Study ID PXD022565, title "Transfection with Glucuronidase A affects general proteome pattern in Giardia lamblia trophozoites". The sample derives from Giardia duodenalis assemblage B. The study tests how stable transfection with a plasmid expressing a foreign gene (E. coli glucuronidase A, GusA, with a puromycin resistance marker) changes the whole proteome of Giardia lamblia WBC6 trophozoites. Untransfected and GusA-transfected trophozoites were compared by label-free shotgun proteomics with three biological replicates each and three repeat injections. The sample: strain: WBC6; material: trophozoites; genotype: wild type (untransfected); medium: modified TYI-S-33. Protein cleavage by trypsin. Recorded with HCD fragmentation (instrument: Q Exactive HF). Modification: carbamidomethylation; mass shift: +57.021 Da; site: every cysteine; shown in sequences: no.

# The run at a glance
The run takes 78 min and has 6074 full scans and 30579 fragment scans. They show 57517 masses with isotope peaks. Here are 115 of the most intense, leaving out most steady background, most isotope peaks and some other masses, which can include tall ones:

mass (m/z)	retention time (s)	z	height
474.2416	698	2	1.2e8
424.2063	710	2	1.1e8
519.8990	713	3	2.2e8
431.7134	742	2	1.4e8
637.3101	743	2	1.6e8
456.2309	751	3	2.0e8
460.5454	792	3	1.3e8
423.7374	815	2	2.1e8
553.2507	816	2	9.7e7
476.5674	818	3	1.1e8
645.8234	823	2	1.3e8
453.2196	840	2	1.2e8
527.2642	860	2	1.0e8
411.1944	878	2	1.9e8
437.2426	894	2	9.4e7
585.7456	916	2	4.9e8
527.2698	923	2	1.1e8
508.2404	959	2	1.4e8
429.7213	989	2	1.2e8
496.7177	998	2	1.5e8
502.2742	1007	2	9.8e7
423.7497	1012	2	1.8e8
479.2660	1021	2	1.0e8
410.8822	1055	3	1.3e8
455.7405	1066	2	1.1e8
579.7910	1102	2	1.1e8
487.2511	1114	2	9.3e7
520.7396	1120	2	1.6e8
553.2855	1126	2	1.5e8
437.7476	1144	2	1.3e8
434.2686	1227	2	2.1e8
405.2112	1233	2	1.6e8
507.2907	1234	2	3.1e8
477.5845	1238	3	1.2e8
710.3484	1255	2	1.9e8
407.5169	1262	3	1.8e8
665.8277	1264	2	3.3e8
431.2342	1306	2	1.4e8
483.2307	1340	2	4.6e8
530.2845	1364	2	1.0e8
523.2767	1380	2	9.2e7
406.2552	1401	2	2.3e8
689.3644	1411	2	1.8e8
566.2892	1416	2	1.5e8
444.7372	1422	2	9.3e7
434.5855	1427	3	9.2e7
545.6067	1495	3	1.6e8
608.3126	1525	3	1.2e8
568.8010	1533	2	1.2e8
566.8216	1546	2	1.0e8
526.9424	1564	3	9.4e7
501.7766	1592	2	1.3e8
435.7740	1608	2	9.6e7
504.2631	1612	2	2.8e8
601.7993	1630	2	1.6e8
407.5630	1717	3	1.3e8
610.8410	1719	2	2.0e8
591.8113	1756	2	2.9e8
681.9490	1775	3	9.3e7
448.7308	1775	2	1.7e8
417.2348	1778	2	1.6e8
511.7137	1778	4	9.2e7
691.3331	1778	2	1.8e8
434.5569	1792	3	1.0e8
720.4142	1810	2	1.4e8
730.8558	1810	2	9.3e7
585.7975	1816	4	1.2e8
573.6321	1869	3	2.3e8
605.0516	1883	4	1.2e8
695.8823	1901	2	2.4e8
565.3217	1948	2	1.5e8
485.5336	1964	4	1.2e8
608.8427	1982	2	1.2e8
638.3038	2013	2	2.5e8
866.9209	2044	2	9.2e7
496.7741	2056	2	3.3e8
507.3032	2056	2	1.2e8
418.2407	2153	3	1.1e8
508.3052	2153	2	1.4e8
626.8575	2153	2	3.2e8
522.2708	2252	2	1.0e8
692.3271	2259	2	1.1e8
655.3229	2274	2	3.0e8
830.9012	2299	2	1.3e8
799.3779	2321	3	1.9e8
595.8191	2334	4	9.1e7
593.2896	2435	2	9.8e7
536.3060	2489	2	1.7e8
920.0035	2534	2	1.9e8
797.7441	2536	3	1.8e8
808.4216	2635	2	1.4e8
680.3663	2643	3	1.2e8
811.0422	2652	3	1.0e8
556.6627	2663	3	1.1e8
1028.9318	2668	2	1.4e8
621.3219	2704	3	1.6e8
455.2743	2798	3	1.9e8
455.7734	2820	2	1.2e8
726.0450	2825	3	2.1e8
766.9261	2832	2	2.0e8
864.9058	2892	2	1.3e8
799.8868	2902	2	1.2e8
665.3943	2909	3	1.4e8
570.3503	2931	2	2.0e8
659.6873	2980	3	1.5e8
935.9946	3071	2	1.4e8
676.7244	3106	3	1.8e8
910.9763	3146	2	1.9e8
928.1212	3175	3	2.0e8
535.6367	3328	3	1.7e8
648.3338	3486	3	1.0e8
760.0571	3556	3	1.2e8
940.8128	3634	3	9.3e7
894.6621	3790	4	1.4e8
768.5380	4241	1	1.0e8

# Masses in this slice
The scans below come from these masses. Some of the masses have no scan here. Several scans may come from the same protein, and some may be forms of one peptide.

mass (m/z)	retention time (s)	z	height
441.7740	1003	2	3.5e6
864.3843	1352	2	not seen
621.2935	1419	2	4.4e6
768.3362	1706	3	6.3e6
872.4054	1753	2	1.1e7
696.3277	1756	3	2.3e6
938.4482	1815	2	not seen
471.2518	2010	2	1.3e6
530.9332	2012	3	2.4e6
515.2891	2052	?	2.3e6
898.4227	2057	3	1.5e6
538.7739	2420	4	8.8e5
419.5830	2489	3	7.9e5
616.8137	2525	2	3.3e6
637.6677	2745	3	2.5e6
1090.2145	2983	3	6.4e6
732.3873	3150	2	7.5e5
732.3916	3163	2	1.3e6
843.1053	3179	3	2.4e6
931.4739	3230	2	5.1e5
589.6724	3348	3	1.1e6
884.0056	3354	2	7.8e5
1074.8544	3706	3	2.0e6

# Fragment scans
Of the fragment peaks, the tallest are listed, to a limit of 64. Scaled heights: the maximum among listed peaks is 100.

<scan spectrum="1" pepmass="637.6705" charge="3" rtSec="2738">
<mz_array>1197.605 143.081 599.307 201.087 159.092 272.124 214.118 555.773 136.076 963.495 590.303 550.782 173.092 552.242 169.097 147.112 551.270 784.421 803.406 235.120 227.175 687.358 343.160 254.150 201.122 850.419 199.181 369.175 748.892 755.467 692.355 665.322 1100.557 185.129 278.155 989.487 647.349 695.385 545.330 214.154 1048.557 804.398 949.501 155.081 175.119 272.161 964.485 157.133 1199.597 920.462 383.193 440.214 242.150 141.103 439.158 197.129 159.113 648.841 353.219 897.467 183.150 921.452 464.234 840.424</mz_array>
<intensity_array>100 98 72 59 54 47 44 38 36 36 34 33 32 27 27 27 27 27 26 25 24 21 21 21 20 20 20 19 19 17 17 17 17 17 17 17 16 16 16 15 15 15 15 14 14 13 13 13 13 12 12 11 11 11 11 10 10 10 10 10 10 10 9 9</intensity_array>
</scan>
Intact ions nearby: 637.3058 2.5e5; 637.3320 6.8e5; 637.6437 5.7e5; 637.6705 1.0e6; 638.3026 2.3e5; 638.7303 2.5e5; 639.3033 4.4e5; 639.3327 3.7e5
Matched peaks: -
Candidate peptides: not identified
Part of the spectrum fits: DAHDLLQQWGLDHSFK (3+), giving 147.112 y1 | 439.158 b4 | 552.242 b5 | 665.322 b6 | 803.406 y7 | 989.487 y8

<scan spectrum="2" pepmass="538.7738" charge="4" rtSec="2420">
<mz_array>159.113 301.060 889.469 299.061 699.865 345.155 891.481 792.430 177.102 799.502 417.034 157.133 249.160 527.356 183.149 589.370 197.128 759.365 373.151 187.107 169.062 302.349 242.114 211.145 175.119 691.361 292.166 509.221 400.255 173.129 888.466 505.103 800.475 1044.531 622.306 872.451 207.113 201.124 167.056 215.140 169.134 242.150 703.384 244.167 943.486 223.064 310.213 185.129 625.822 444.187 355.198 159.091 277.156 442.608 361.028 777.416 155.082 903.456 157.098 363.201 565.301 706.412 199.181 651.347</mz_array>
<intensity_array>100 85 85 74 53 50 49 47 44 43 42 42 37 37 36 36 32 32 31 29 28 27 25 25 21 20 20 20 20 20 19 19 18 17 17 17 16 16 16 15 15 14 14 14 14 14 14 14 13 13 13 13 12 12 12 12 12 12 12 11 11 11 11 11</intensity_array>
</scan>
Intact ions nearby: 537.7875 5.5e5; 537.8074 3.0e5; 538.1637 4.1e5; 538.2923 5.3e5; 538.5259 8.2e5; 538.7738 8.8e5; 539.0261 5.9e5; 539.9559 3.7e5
Matched peaks: 509.221 y4 | 622.306 y5 +I | 759.365 y6 +H | 872.451 y7 +L | 943.486 y8 +A | 1044.531 y9 +T | 699.865 y13(2+) | 169.062 b2-H2O | 373.151 b4-H2O | 444.187 b5-H2O
Candidate peptides:
1. EGGFAYKPGSLTALHICAMK at M+1 | very likely, 90%
Protein: Kinase/ NEK / Serine/threonine protein kinase (QR46_0413, A0A132NZR5)

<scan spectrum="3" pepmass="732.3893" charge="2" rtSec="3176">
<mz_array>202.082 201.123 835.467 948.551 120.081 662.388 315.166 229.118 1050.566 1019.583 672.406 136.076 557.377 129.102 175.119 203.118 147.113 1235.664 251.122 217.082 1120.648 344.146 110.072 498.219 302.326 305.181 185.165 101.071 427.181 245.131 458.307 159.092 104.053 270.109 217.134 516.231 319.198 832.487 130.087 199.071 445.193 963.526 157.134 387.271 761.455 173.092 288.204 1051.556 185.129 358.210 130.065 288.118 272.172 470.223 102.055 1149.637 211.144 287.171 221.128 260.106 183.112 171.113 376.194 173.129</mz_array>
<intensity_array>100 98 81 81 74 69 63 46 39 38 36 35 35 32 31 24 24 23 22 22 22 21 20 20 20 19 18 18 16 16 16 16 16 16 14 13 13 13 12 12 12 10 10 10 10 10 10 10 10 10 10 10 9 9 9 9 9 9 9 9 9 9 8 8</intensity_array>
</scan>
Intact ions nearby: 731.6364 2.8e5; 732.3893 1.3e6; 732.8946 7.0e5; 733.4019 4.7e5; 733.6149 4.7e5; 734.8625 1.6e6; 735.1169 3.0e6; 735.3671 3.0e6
Matched peaks: 175.119 y1 +R | 288.204 y2 +L | 387.271 y3 +V | 458.307 y4 +A | 557.377 y5 +V | 672.406 y6 +D | 835.467 y7 +Y | 948.551 y8 +L | 1019.583 y9 +A | 1235.664 y11 +DT | 229.118 b2 +DL | 344.146 b3 +D | 445.193 b4 +T | 516.231 b5 +A | 427.181 b4-H2O | 498.219 b5-H2O | 201.123 a2 | 157.134 int. AL-CO | 171.113 int. VA | 173.092 int. TA | 185.129 int. AL | 199.071 int. DT-H2O | 217.082 int. DT | 270.109 int. DTA-H2O | 288.118 int. DTA | 136.076 imm. Y
Candidate peptides:
1. DLDTALYDVAVLR | near certain, 99%

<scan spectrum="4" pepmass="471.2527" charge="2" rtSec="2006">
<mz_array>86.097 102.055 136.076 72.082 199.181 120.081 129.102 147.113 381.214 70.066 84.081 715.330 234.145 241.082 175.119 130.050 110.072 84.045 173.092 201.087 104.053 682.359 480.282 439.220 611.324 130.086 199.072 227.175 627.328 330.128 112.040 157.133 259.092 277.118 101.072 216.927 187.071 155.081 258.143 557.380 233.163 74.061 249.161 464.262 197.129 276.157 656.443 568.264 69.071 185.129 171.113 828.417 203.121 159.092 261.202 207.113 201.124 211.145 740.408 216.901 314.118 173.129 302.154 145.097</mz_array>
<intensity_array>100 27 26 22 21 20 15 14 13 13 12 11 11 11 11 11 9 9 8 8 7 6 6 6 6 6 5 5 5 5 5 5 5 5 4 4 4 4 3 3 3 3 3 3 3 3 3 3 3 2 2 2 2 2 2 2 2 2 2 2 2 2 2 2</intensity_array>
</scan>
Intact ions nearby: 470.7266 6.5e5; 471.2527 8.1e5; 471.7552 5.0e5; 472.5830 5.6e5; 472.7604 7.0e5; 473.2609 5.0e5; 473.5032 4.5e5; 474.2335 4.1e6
Matched peaks: 147.113 y1 +K | 276.157 y2 +E | 439.220 y3 +Y | 568.264 y4 +E | 715.330 y5 +F | 828.417 y6 +L | 227.175 b2 +LL | 129.102 y1-H2O | 130.086 y1-NH3 | 258.143 y2-H2O | 199.181 a2 | 277.118 int. FE | 84.045 imm. E-H2O | 84.081 imm. K-NH3 | 86.097 imm. L/I | 102.055 imm. E | 120.081 imm. F | 136.076 imm. Y
Candidate peptides:
1. LLFEYEK | near certain, 99%
Protein: Kinase/ NEK / Serine/threonine protein kinase (QR46_0413, A0A132NZR5)

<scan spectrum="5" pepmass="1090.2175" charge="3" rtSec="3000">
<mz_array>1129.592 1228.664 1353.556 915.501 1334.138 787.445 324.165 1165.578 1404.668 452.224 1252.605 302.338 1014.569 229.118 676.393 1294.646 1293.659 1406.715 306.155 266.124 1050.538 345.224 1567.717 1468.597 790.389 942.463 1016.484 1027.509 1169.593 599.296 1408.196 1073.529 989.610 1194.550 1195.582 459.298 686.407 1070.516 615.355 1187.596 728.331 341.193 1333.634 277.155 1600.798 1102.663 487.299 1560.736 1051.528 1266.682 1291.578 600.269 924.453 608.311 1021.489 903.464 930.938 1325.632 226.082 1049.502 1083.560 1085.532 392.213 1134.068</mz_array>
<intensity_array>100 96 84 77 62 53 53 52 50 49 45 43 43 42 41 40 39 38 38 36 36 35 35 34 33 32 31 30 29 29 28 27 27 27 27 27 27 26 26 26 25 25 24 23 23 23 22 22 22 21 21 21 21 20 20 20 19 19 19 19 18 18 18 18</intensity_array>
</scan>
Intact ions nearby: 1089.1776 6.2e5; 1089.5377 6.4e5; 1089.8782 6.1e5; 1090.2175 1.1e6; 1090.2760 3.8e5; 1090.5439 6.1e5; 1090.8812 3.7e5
Matched peaks: -
Candidate peptides: unassigned

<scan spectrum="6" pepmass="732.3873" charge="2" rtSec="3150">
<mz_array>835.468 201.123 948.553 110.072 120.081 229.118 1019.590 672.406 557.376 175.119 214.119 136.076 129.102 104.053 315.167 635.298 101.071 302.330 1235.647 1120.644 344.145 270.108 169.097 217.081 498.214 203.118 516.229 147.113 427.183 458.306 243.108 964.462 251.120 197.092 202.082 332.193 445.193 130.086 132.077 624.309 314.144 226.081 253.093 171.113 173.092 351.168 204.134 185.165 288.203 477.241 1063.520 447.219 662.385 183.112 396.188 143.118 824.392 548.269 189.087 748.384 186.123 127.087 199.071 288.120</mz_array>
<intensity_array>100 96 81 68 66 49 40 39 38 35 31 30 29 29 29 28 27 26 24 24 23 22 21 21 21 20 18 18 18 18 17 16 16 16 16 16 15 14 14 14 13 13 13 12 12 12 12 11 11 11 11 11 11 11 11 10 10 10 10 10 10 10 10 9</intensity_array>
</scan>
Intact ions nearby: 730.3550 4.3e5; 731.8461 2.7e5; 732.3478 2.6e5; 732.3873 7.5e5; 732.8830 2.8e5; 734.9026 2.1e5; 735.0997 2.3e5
The same precursor as scan 3 and at about the same time. Shared peaks include scan 3's y1, y2, y4, y5, y6, y7, y8 and y9.
Matched peaks: 175.119 y1 +R | 288.203 y2 +L | 458.306 y4 +AV | 557.376 y5 +V | 672.406 y6 +D | 835.468 y7 +Y | 948.553 y8 +L | 1019.590 y9 +A | 1120.644 y10 +T | 229.118 b2 +DL | 344.145 b3 +D | 445.193 b4 +T | 516.229 b5 +A | 427.183 b4-H2O | 498.214 b5-H2O | 201.123 a2 | 143.118 int. VA-CO | 171.113 int. VA | 173.092 int. TA | 189.087 int. DT-CO | 199.071 int. DT-H2O | 217.081 int. DT | 270.108 int. DTA-H2O | 288.120 int. DTA | 136.076 imm. Y
Candidate peptides:
1. DLDTALYDVAVLR | near certain, 99%

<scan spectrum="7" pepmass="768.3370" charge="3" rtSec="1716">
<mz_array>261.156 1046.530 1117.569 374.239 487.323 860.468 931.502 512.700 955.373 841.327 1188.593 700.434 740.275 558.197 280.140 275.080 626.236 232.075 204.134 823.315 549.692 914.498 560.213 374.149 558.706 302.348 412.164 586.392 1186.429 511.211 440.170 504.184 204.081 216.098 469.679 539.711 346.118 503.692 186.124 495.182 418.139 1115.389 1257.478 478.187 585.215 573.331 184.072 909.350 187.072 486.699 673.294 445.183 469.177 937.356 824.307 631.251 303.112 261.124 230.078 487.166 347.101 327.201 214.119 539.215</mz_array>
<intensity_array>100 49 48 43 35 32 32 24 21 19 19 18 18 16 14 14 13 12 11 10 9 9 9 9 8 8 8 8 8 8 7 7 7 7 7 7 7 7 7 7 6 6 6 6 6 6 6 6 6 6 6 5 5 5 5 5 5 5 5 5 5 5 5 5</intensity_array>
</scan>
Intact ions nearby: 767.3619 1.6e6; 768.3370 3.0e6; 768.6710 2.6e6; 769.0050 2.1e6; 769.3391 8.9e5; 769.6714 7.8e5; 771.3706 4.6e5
Matched peaks: 204.134 y2 +GK | 261.156 y3 +G | 374.239 y4 +I | 487.323 y5 +L | 586.392 y6 +V | 700.434 y7 +N | 860.468 y8 +C | 931.502 y9 +A | 1046.530 y10 +D | 1117.569 y11 +A | 1188.593 y12 +A | 280.140 b3 +AAH | 440.170 b4 +C | 511.211 b5 +A | 626.236 b6 +D | 740.275 b7 +N | 841.327 b8 +T | 955.373 b9 +N | 478.187 b9(2+) | 1115.389 b10 +C | 558.197 b10(2+) | 1186.429 b11 +A | 1257.478 b12 +A | 186.124 y2-H2O | 823.315 b8-H2O | 824.307 b8-NH3 | 412.164 b8-H2O(2+) | 937.356 b9-H2O | 469.177 b9-H2O(2+) | 469.679 b9-NH3(2+) | 549.692 b10-NH3(2+) | 585.215 b11-NH3(2+) | 187.072 int. AD | 204.081 int. CA-CO | 214.119 int. NV | 216.098 int. NT | 230.078 int. DN | 232.075 int. CA | 275.080 int. NC | 303.112 int. CAA | 327.201 int. NVL | 346.118 int. NCA | 347.101 int. CAD | 374.149 int. CNV | 418.139 int. CAAD | 445.183 int. ACNV
Candidate peptides:
1. AAHCADNTNCAADACNVLIGGK | near certain, 99%

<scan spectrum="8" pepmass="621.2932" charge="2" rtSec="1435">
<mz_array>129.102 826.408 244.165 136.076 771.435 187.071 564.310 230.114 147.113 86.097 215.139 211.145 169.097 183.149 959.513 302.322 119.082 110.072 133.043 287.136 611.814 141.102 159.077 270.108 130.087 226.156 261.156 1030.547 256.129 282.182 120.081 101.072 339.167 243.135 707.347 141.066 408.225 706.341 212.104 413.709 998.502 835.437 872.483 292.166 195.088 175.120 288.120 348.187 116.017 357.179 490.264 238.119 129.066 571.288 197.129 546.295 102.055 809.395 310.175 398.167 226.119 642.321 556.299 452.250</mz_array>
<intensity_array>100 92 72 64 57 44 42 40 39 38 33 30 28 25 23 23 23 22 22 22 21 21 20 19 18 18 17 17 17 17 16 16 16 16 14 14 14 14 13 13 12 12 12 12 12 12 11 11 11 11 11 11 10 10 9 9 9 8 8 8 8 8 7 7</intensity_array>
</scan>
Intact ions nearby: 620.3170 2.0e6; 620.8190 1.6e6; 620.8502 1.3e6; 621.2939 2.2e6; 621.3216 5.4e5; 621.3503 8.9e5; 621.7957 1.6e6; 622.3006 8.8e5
Matched peaks: 147.113 y1 +K | 261.156 y2 +N | 408.225 y3 +F | 571.288 y4 +Y | 642.321 y5 +A | 826.408 y7 +PS | 413.709 y7(2+) | 187.071 b2 +GE | 288.120 b3 +T | 129.102 y1-H2O | 130.087 y1-NH3 | 270.108 b3-H2O | 398.167 b4-H2O | 159.077 a2 | 238.119 int. PSA-H2O | 256.129 int. PSA | 101.072 imm. Q | 102.055 imm. E | 120.081 imm. F | 136.076 imm. Y
Candidate peptides:
1. GETQPSAYFNK | near certain, 99%
Protein: Uncharacterized protein (QR46_3339, A0A132NSH6)
Probably mixed in: LPASTPALAASNK (2+), giving 211.145 b2 | 282.182 b3 | 348.187 y3 | 490.264 y5 | 771.435 y8 | 872.483 y9 | 959.513 y10 | 1030.547 y11

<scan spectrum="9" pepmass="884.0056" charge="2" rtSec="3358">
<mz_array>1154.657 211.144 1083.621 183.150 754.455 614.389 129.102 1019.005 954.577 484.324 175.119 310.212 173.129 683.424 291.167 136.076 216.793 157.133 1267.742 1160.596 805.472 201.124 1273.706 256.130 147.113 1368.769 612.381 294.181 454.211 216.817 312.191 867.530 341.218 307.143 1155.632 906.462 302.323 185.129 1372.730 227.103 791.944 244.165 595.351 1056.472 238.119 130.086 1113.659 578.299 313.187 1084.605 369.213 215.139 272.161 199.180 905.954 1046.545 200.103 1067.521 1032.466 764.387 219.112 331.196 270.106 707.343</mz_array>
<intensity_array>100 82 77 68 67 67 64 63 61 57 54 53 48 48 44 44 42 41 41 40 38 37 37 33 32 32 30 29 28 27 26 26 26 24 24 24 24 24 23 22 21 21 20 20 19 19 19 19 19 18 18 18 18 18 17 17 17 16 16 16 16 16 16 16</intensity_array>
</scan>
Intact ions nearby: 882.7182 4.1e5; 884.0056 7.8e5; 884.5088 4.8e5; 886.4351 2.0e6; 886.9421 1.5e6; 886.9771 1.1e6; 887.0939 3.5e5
Matched peaks: 175.119 y1 +R | 484.324 y4 +PVL | 612.381 y5 +Q | 683.424 y6 +A | 754.455 y7 +A | 867.530 y8 +L | 954.577 y9 +S | 1083.621 y10 +E | 1154.657 y11 +A | 1267.742 y12 +L | 1368.769 y13 +T | 1084.605 b11 | 1155.632 b12 +A | 595.351 b6-H2O | 272.161 int. SLA | 294.181 int. PLT-H2O | 310.212 int. PVL | 312.191 int. PLT
Candidate peptides:
1. TSPLTLAESLAAQPVLR | near certain, 99%

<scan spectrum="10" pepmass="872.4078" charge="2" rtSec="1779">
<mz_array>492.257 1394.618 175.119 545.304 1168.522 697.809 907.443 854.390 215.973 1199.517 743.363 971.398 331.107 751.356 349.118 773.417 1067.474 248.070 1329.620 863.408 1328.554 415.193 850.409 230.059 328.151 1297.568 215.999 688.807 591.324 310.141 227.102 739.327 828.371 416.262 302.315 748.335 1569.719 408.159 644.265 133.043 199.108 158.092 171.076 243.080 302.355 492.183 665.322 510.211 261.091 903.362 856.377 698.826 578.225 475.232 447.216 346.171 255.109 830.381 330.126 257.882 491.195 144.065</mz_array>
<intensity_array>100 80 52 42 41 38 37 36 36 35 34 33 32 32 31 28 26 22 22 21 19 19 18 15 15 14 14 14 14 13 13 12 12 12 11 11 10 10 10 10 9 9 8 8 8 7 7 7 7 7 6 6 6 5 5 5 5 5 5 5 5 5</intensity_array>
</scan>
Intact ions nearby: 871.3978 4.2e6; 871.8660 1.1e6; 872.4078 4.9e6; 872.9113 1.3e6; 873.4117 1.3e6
Matched peaks: 175.119 y1 +R | 416.262 y3 +LQ | 545.304 y4 +E | 773.417 y6 +LD | 1329.620 y11 | 665.322 y11(2+) | 743.363 y12(2+) +R | 144.065 b1 +[Acetyl]-T | 415.193 b3 +DR | 856.377 b7 | 971.398 b8 +D | 1199.517 b10 +LD | 1328.554 b11 +E | 1569.719 b13 +LQ | 158.092 y1-NH3 | 1067.474 b9-NH3 | 863.408 precursor-H2O(2+)
Candidate peptides:
1. [Acetyl]-TDRPSQEDLDELQR | near certain, 99%
Protein: Uncharacterized protein (QR46_3339, A0A132NSH6)

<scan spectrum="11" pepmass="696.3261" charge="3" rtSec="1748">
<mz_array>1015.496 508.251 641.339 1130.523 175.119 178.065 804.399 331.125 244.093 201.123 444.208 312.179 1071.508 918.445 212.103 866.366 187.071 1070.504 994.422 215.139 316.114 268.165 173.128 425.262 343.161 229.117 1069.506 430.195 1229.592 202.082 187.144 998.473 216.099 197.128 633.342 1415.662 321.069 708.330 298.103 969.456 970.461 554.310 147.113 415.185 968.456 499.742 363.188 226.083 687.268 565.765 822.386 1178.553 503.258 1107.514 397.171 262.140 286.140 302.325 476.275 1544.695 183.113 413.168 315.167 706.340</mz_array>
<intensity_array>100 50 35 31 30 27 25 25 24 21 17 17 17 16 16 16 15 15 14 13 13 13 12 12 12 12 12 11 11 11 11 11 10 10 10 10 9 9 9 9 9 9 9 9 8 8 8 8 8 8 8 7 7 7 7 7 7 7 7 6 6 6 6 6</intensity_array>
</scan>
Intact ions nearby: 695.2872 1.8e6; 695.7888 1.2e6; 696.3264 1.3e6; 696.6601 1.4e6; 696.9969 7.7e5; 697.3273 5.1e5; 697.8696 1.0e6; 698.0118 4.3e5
Matched peaks: 175.119 y1 +R | 312.179 y2 +H | 425.262 y3 +I | 554.310 y4 +E | 641.339 y5 +S | 804.399 y6 +Y | 918.445 y7 +N | 1015.496 y8 +P | 508.251 y8(2+) | 1130.523 y9 +D | 565.765 y9(2+) | 1229.592 y10 +V | 1415.662 y12 +GE | 708.330 y12(2+) | 1544.695 y13 +E | 822.386 y14(2+) +V | 201.123 b2 +IS | 315.167 b3 +N | 444.208 b4 +E | 998.473 y8-NH3 | 499.742 y8-NH3(2+) | 183.113 b2-H2O | 173.128 a2 | 187.071 int. EG | 202.082 int. SN | 212.103 int. PN | 216.099 int. NE-CO | 226.083 int. NE-H2O | 229.117 int. EV | 244.093 int. NE | 286.140 int. VEG | 298.103 int. EGE-H2O | 316.114 int. EGE | 331.125 int. SNE | 343.161 int. NEV | 415.185 int. EVEG | 430.195 int. SNEV
Candidate peptides:
1. ISNEVEGEVDPNYSEIHR | near certain, 99%
Probably mixed in: CCTTEFDLTDK (2+), giving 147.113 y1 | 262.140 y2 | 321.069 b2 | 363.188 y3 | 476.275 y4 | 968.456 y8 | 1069.506 y9

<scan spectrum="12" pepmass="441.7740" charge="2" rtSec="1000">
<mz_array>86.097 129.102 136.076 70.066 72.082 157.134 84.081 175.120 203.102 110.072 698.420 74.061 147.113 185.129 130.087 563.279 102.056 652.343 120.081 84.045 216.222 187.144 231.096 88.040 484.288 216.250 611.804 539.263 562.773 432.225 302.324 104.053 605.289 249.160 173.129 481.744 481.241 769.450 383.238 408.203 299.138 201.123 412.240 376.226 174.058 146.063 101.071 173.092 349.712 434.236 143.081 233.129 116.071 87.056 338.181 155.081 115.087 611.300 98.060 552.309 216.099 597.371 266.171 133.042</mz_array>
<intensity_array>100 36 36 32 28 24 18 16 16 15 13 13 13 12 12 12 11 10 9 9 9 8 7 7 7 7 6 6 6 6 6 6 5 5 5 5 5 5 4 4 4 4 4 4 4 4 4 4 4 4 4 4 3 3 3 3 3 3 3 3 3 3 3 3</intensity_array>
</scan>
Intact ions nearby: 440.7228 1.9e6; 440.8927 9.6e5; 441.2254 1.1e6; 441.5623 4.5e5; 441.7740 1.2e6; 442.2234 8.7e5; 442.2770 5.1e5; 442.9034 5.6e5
Matched peaks: 147.113 y1 +K | 383.238 y3 +HV | 484.288 y4 +T | 597.371 y5 +L | 698.420 y6 +T | 349.712 y6(2+) | 769.450 y7 +A | 185.129 b2 +LA | 129.102 y1-H2O | 130.087 y1-NH3 | 376.226 y7-H2O(2+) | 157.134 a2 | 338.181 int. THV | 72.082 imm. V | 74.061 imm. T | 84.081 imm. K-NH3 | 86.097 imm. L/I | 110.072 imm. H
Candidate peptides:
1. LATLTHVK | near certain, 99%

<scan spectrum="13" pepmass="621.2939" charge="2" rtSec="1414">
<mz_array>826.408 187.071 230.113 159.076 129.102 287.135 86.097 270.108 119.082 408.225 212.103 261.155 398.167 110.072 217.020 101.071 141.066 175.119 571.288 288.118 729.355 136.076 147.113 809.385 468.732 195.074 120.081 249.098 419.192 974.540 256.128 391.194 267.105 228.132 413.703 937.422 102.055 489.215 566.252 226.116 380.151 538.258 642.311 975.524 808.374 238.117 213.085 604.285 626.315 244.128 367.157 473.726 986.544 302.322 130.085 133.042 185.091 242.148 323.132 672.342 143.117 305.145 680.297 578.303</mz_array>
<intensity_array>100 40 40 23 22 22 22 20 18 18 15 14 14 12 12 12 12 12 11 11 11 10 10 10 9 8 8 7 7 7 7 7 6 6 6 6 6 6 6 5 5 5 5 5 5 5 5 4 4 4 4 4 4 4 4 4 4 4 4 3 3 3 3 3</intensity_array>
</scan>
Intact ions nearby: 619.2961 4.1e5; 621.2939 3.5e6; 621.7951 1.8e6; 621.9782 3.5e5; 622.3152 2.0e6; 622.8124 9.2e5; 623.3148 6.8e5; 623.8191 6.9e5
Same precursor as scan 8 and at about the same time. The peaks in common include scan 8's b2, b3, y1, y2, y3, y4 and y7.
Matched peaks: 147.113 y1 +K | 261.155 y2 +N | 408.225 y3 +F | 571.288 y4 +Y | 729.355 y6 +SA | 826.408 y7 +P | 187.071 b2 +GE | 288.118 b3 +T | 129.102 y1-H2O | 130.085 y1-NH3 | 244.128 y2-NH3 | 391.194 y3-NH3 | 809.385 y7-NH3 | 468.732 y8-H2O(2+) | 270.108 b3-H2O | 398.167 b4-H2O | 159.076 a2 | 185.091 int. PS | 212.103 int. TQ-H2O | 226.116 int. QP | 230.113 int. TQ | 238.117 int. PSA-H2O | 256.128 int. PSA | 419.192 int. PSAY | 101.071 imm. Q | 102.055 imm. E | 120.081 imm. F | 136.076 imm. Y
Candidate peptides:
1. GETQPSAYFNK | near certain, 99%
Protein: Uncharacterized protein (QR46_3339, A0A132NSH6)

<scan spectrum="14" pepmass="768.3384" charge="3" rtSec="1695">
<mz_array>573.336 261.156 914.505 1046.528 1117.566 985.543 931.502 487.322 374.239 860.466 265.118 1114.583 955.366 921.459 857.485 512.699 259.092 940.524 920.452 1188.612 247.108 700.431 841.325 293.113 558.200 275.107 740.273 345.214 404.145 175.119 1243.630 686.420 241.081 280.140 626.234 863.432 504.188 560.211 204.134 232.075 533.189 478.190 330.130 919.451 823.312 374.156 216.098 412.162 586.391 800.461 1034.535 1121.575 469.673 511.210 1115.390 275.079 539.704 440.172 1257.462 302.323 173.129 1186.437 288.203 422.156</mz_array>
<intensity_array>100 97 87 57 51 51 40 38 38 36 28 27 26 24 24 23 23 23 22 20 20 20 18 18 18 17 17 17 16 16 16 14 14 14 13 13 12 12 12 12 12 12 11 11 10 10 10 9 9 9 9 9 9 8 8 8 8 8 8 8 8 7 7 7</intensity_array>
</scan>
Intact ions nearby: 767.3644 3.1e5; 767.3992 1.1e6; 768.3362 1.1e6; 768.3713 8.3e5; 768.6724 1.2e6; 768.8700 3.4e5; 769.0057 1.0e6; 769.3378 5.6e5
The same precursor as scan 7 and at about the same time. The peaks in common include scan 7's y5, y6, y7, y8, y9, y10, y11 and y12.
Matched peaks: 204.134 y2 +GK | 261.156 y3 +G | 374.239 y4 +I | 487.322 y5 +L | 586.391 y6 +V | 700.431 y7 +N | 860.466 y8 +C | 931.502 y9 +A | 1046.528 y10 +D | 1117.566 y11 +A | 1188.612 y12 +A | 280.140 b3 +AAH | 440.172 b4 +C | 511.210 b5 +A | 626.234 b6 +D | 740.273 b7 +N | 841.325 b8 +T | 955.366 b9 +N | 478.190 b9(2+) | 1115.390 b10 +C | 558.200 b10(2+) | 1186.437 b11 +A | 1257.462 b12 +A | 422.156 b4-H2O | 823.312 b8-H2O | 412.162 b8-H2O(2+) | 469.673 b9-NH3(2+) | 216.098 int. NT | 232.075 int. CA | 275.079 int. NC
Candidate peptides:
1. AAHCADNTNCAADACNVLIGGK | near certain, 99%
Probably mixed in: EYEEAGGNIPSTIR (2+), giving 175.119 y1 | 288.203 y2 | 293.113 b2 | 573.336 y5 | 686.420 y6 | 800.461 y7 | 857.485 y8 | 914.505 y9 | 985.543 y10 | 1114.583 y11 | 1243.630 y12

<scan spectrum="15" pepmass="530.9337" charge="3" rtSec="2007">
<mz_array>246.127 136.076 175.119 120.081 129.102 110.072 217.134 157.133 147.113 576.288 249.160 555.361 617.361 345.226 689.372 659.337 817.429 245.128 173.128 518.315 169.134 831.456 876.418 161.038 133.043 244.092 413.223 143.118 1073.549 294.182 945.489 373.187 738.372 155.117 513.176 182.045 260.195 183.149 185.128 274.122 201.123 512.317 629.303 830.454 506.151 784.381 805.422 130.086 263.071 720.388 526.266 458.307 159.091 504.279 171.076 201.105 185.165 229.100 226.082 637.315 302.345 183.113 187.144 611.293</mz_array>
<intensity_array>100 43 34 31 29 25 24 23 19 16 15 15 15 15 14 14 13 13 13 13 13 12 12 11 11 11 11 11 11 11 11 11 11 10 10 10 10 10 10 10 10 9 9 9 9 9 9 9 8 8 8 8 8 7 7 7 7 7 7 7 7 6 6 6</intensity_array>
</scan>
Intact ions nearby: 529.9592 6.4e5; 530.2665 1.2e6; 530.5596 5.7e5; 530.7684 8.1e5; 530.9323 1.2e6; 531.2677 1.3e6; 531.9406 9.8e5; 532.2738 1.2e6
Matched peaks: 175.119 y1 +R | 413.223 y3 +TH | 576.288 y4 +Y | 689.372 y5 +L | 817.429 y6 +Q | 945.489 y7 +Q | 1073.549 y8 +Q | 659.337 y10(2+) +PF | 274.122 b2 +CI | 133.043 a1 | 246.127 a2 | 373.187 int. PFQ | 629.303 int. PFQQQ | 110.072 imm. H | 120.081 imm. F | 136.076 imm. Y
Candidate peptides:
1. CIPFQQQLYTHR | near certain, 99%

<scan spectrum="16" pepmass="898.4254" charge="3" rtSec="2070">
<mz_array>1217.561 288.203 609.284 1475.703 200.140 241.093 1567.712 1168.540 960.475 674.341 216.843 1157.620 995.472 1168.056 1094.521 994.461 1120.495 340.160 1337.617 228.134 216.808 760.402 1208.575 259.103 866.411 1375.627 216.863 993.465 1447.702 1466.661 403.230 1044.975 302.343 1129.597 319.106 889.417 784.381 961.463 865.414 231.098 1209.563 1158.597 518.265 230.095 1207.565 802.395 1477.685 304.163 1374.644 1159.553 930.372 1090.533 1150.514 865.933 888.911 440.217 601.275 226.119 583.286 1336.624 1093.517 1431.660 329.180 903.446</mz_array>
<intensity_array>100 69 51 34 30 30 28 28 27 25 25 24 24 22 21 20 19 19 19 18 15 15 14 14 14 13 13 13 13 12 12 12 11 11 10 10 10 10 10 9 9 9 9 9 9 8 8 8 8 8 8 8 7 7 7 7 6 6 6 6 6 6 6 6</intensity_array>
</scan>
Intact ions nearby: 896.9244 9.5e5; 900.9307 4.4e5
Matched peaks: -
Candidate peptides: none found

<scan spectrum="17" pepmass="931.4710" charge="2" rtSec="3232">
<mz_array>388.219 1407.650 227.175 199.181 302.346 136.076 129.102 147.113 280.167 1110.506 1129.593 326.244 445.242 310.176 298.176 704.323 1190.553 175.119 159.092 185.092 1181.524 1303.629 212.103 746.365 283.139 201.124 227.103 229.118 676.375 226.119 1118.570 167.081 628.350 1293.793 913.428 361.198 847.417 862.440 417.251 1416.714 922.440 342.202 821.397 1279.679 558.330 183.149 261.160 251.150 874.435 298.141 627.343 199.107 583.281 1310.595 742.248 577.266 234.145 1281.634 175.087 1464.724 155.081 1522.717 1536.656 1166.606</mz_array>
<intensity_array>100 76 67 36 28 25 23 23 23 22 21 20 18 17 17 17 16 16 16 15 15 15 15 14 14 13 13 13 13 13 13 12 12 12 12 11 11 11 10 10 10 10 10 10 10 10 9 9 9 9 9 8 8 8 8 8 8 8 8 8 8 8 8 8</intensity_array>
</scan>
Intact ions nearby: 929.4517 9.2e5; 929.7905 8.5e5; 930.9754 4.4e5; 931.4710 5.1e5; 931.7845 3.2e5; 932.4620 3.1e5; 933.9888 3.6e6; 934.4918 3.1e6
Matched peaks: 175.119 y1 +R | 361.198 y2 +W | 821.397 y6 | 922.440 y7 +T | 1110.506 y9 +GM | 1310.595 y11 +EA | 1407.650 y12 +P | 704.323 y12(2+) | 227.175 b2 +IL | 326.244 b3 +V | 199.181 a2 | 298.141 int. PEA | 342.202 int. LVE | 159.092 imm. W
Candidate peptides:
1. ILVEPEAGMTMLSEWR | very likely, 90%
Protein: Kinase/ NEK / Serine/threonine protein kinase (QR46_0413, A0A132NZR5)

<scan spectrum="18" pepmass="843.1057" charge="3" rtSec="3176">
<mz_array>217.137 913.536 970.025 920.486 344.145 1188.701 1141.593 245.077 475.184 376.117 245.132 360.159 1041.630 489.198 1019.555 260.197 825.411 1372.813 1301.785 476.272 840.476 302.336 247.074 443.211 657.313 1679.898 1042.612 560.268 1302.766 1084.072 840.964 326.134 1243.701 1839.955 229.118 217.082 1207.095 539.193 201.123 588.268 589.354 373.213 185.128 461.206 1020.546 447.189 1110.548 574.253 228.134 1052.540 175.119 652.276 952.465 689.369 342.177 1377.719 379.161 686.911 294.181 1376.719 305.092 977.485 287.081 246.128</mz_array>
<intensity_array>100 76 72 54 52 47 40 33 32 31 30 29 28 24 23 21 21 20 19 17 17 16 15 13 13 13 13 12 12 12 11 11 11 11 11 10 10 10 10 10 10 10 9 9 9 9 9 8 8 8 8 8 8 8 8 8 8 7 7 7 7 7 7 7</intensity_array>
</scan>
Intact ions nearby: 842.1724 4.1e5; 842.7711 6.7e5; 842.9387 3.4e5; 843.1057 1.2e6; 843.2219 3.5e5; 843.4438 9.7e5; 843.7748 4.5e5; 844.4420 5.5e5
Matched peaks: 260.197 y2 +LK | 476.272 y4 +SE | 589.354 y5 +L | 913.536 y8 +PQV | 1041.630 y9 +K | 1188.701 y10 +F | 1301.785 y11 +I | 1372.813 y12 +A | 686.911 y12(2+) | 840.476 y15(2+) +GSY | 1839.955 y16 +C | 920.486 y16(2+) | 970.025 y17(2+) +V | 1019.555 y18(2+) +V | 1084.072 y19(2+) +E | 1141.593 y20(2+) +D | 1207.095 y21(2+) +M | 245.132 b2 +IM | 360.159 b3 +D | 489.198 b4 +E | 588.268 b5 +V | 217.137 a2 | 461.206 a4 | 185.128 int. AI | 201.123 int. LS | 217.082 int. SE | 228.134 int. QV | 229.118 int. EV | 245.077 int. DE | 247.074 int. MD | 287.081 int. CGS-H2O | 305.092 int. CGS | 326.134 int. DEV-H2O | 344.145 int. DEV | 376.117 int. MDE | 379.161 int. GSYA | 443.211 int. DEVV | 475.184 int. MDEV
Candidate peptides:
1. IMDEVVCGSYAIFKPQVLSELK at M+1 | near certain, 99%

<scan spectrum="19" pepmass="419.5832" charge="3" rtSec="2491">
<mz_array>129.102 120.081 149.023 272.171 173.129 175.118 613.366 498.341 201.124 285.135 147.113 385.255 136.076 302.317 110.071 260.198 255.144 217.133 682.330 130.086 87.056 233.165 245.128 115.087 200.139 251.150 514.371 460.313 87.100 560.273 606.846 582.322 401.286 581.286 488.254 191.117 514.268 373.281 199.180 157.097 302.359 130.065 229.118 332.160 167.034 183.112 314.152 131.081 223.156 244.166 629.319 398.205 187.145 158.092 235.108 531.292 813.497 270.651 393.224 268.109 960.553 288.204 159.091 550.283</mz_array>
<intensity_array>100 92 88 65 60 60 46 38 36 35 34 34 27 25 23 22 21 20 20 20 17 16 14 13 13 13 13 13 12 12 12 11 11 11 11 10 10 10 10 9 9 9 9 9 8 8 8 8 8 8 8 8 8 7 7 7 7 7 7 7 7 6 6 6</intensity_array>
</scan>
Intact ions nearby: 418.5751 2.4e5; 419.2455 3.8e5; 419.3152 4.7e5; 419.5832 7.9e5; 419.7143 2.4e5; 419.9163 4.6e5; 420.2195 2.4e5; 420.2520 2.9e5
Matched peaks: 175.118 y1 +R | 272.171 y2 +P | 385.255 y3 +L | 498.341 y4 +L | 613.366 y5 +D | 960.553 y8 +FSI | 200.139 b2 +AK | 531.292 b5 +PFS | 158.092 y1-NH3 | 255.144 y2-NH3 | 183.112 b2-NH3 | 514.268 b5-NH3 | 314.152 int. PFS-H2O | 332.160 int. PFS | 560.273 int. PFSID | 120.081 imm. F
Candidate peptides:
1. AKPFSIDLLPR | near certain, 98%

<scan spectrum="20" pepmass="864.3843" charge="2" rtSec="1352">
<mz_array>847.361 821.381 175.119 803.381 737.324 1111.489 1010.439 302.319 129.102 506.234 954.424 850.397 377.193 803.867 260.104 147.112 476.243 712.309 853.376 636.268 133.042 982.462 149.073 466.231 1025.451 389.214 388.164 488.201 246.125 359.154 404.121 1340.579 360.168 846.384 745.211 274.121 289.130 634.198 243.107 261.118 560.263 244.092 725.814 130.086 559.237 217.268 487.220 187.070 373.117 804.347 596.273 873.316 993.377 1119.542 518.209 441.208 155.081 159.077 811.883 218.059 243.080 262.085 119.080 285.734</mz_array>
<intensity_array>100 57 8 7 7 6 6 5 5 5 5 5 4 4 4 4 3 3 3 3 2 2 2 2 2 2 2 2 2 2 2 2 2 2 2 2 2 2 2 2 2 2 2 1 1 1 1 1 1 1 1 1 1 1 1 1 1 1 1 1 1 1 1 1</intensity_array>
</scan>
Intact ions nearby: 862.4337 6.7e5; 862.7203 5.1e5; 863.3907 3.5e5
Matched peaks: 147.112 y1 +K | 466.231 y4 +STM | 853.376 y7 +NCL | 954.424 y8 +T | 1025.451 y9 +A | 1340.579 y12 +NNS | 260.104 b2 +MQ | 388.164 b3 +Q | 129.102 y1-H2O | 130.086 y1-NH3 | 725.814 y13-H2O(2+) | 243.080 b2-NH3 | 360.168 a3 | 133.042 imm. C(cam)
Candidate peptides:
1. MQQNNSATNCLSTMK | likely, 75%
2. anything else | long shot, 25%

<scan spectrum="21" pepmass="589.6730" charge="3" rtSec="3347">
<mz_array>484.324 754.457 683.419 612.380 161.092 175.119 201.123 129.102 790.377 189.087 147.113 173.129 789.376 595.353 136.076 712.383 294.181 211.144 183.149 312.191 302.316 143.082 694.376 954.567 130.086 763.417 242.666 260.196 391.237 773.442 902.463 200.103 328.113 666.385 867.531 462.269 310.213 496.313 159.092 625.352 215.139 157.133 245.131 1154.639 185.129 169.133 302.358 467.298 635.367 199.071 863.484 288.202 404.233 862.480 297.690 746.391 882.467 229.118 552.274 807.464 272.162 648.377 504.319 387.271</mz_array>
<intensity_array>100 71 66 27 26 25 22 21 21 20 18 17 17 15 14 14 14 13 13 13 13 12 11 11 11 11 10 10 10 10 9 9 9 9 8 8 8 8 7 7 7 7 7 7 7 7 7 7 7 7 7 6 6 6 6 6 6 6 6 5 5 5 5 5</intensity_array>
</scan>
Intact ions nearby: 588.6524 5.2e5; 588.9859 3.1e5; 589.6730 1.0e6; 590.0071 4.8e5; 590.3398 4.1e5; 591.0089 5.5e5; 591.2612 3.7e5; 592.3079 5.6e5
The same neutral mass as scan 9, in a different charge state and at about the same time. The peaks in common include scan 9's y1, y4, y5, y6, y7, y8, y9 and y11.
Matched peaks: 175.119 y1 +R | 288.202 y2 +L | 387.271 y3 +V | 484.324 y4 +P | 242.666 y4(2+) | 612.380 y5 +Q | 683.419 y6 +A | 754.457 y7 +A | 867.531 y8 +L | 954.567 y9 +S | 1154.639 y11 +AE | 189.087 b2 +TS | 467.298 y4-NH3 | 666.385 b7-H2O | 161.092 a2 | 143.082 int. AA | 157.133 int. LA-CO | 173.129 int. SL-CO | 183.149 int. PL-CO | 185.129 int. LA | 200.103 int. AQ | 201.123 int. SL | 211.144 int. PL | 215.139 int. LT | 272.162 int. SLA | 294.181 int. PLT-H2O | 310.213 int. PVL | 312.191 int. PLT | 496.313 int. PLTLA | 625.352 int. PLTLAE
Candidate peptides:
1. TSPLTLAESLAAQPVLR | near certain, 99%

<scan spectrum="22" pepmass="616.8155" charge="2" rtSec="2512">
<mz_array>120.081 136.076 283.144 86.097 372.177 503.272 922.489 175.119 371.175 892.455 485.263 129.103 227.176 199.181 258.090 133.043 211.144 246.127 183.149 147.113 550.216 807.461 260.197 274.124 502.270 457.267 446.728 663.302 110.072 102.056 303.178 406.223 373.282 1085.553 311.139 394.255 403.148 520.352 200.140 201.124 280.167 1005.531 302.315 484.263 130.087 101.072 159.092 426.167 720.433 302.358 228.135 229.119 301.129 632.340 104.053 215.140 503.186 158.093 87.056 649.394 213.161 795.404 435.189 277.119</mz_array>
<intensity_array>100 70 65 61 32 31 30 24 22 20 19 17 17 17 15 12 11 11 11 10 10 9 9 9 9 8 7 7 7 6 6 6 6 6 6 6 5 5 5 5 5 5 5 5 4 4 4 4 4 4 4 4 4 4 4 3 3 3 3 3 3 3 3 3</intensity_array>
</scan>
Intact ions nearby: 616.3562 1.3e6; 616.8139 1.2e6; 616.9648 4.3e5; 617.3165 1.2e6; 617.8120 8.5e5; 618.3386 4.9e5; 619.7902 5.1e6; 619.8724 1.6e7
Matched peaks: 147.113 y1 +K | 260.197 y2 +L | 373.282 y3 +I | 520.352 y4 +F | 649.394 y5 +E | 720.433 y6 +A | 807.461 y7 +S | 922.489 y8 +D | 1085.553 y9 +Y | 311.139 b2 +FY | 426.167 b3 +D | 129.103 y1-H2O | 130.087 y1-NH3 | 283.144 a2 | 199.181 int. IL-CO | 227.176 int. IL | 277.119 int. EF | 403.148 int. DSAE | 435.189 int. SAEF | 86.097 imm. L/I | 102.056 imm. E | 120.081 imm. F | 136.076 imm. Y
Candidate peptides:
1. FYDSAEFILK | near certain, 99%
Protein: Uncharacterized protein (QR46_3339, A0A132NSH6)

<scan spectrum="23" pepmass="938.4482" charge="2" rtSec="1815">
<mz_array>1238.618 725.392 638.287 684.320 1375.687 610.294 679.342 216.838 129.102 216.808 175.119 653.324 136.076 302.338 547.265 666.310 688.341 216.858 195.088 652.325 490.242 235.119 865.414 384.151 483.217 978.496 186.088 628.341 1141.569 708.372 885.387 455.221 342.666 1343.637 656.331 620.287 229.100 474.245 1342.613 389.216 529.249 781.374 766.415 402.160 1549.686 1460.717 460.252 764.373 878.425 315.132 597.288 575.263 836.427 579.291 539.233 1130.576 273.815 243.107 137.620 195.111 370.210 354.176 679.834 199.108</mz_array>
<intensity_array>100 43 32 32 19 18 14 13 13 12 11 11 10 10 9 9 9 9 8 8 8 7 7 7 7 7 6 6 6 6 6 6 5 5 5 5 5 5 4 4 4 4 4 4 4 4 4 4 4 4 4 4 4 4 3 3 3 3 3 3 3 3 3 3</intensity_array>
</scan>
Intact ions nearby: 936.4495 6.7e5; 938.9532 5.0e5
Matched peaks: 175.119 y1 +R | 764.373 y7 | 865.414 y8 +T | 978.496 y9 +L | 1141.569 y10 +Y | 1238.618 y11 +P | 1375.687 y12 +H | 688.341 y12(2+) | 186.088 b2 +AN | 315.132 b3 +E | 402.160 b4 +S | 638.287 b6 +VH | 679.342 y12-H2O(2+) | 679.834 y12-NH3(2+) | 384.151 b4-H2O | 483.217 b5-H2O | 620.287 b6-H2O | 610.294 a6 | 235.119 int. HP | 136.076 imm. Y
Candidate peptides:
1. ANESVHPYLTCAGISTR | very likely, 90%

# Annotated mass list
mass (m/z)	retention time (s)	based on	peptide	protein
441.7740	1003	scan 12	LATLTHVK	-
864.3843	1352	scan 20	MQQNNSATNCLSTMK (uncertain)	-
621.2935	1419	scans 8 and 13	GETQPSAYFNK	Uncharacterized protein (A0A132NSH6)
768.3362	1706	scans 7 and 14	AAHCADNTNCAADACNVLIGGK	-
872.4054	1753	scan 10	[Acetyl]-TDRPSQEDLDELQR	Uncharacterized protein (A0A132NSH6)
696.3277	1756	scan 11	ISNEVEGEVDPNYSEIHR	-
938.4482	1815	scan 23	ANESVHPYLTCAGISTR	-
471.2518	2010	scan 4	LLFEYEK	Kinase/ NEK / Serine/threonine protein kinase (A0A132NZR5)
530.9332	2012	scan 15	CIPFQQQLYTHR	-
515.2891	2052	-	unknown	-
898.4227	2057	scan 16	unknown	-
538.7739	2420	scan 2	EGGFAYKPGSLTALHICAMK at M+1	Kinase/ NEK / Serine/threonine protein kinase (A0A132NZR5)
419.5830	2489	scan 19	AKPFSIDLLPR	-
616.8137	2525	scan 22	FYDSAEFILK	Uncharacterized protein (A0A132NSH6)
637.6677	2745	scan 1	unknown	-
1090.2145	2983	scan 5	unknown	-
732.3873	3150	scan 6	DLDTALYDVAVLR	-
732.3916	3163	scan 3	DLDTALYDVAVLR	-
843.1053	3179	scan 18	IMDEVVCGSYAIFKPQVLSELK at M+1	-
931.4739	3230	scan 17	ILVEPEAGMTMLSEWR	Kinase/ NEK / Serine/threonine protein kinase (A0A132NZR5)
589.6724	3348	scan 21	TSPLTLAESLAAQPVLR	-
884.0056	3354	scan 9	TSPLTLAESLAAQPVLR	-
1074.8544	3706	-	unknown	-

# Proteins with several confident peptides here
- Scans 2, 4 and 17: 3 peptides of Kinase/ NEK / Serine/threonine protein kinase (QR46_0413, A0A132NZR5). These scans cover residues 687-706, 979-985 and 1078-1093 of its 1233 residues.
- Scans 8, 10, 13 and 22: 3 peptides of Uncharacterized protein (QR46_3339, A0A132NSH6). These scans cover residues 2-15, 47-56 and 60-70 of its 102 residues.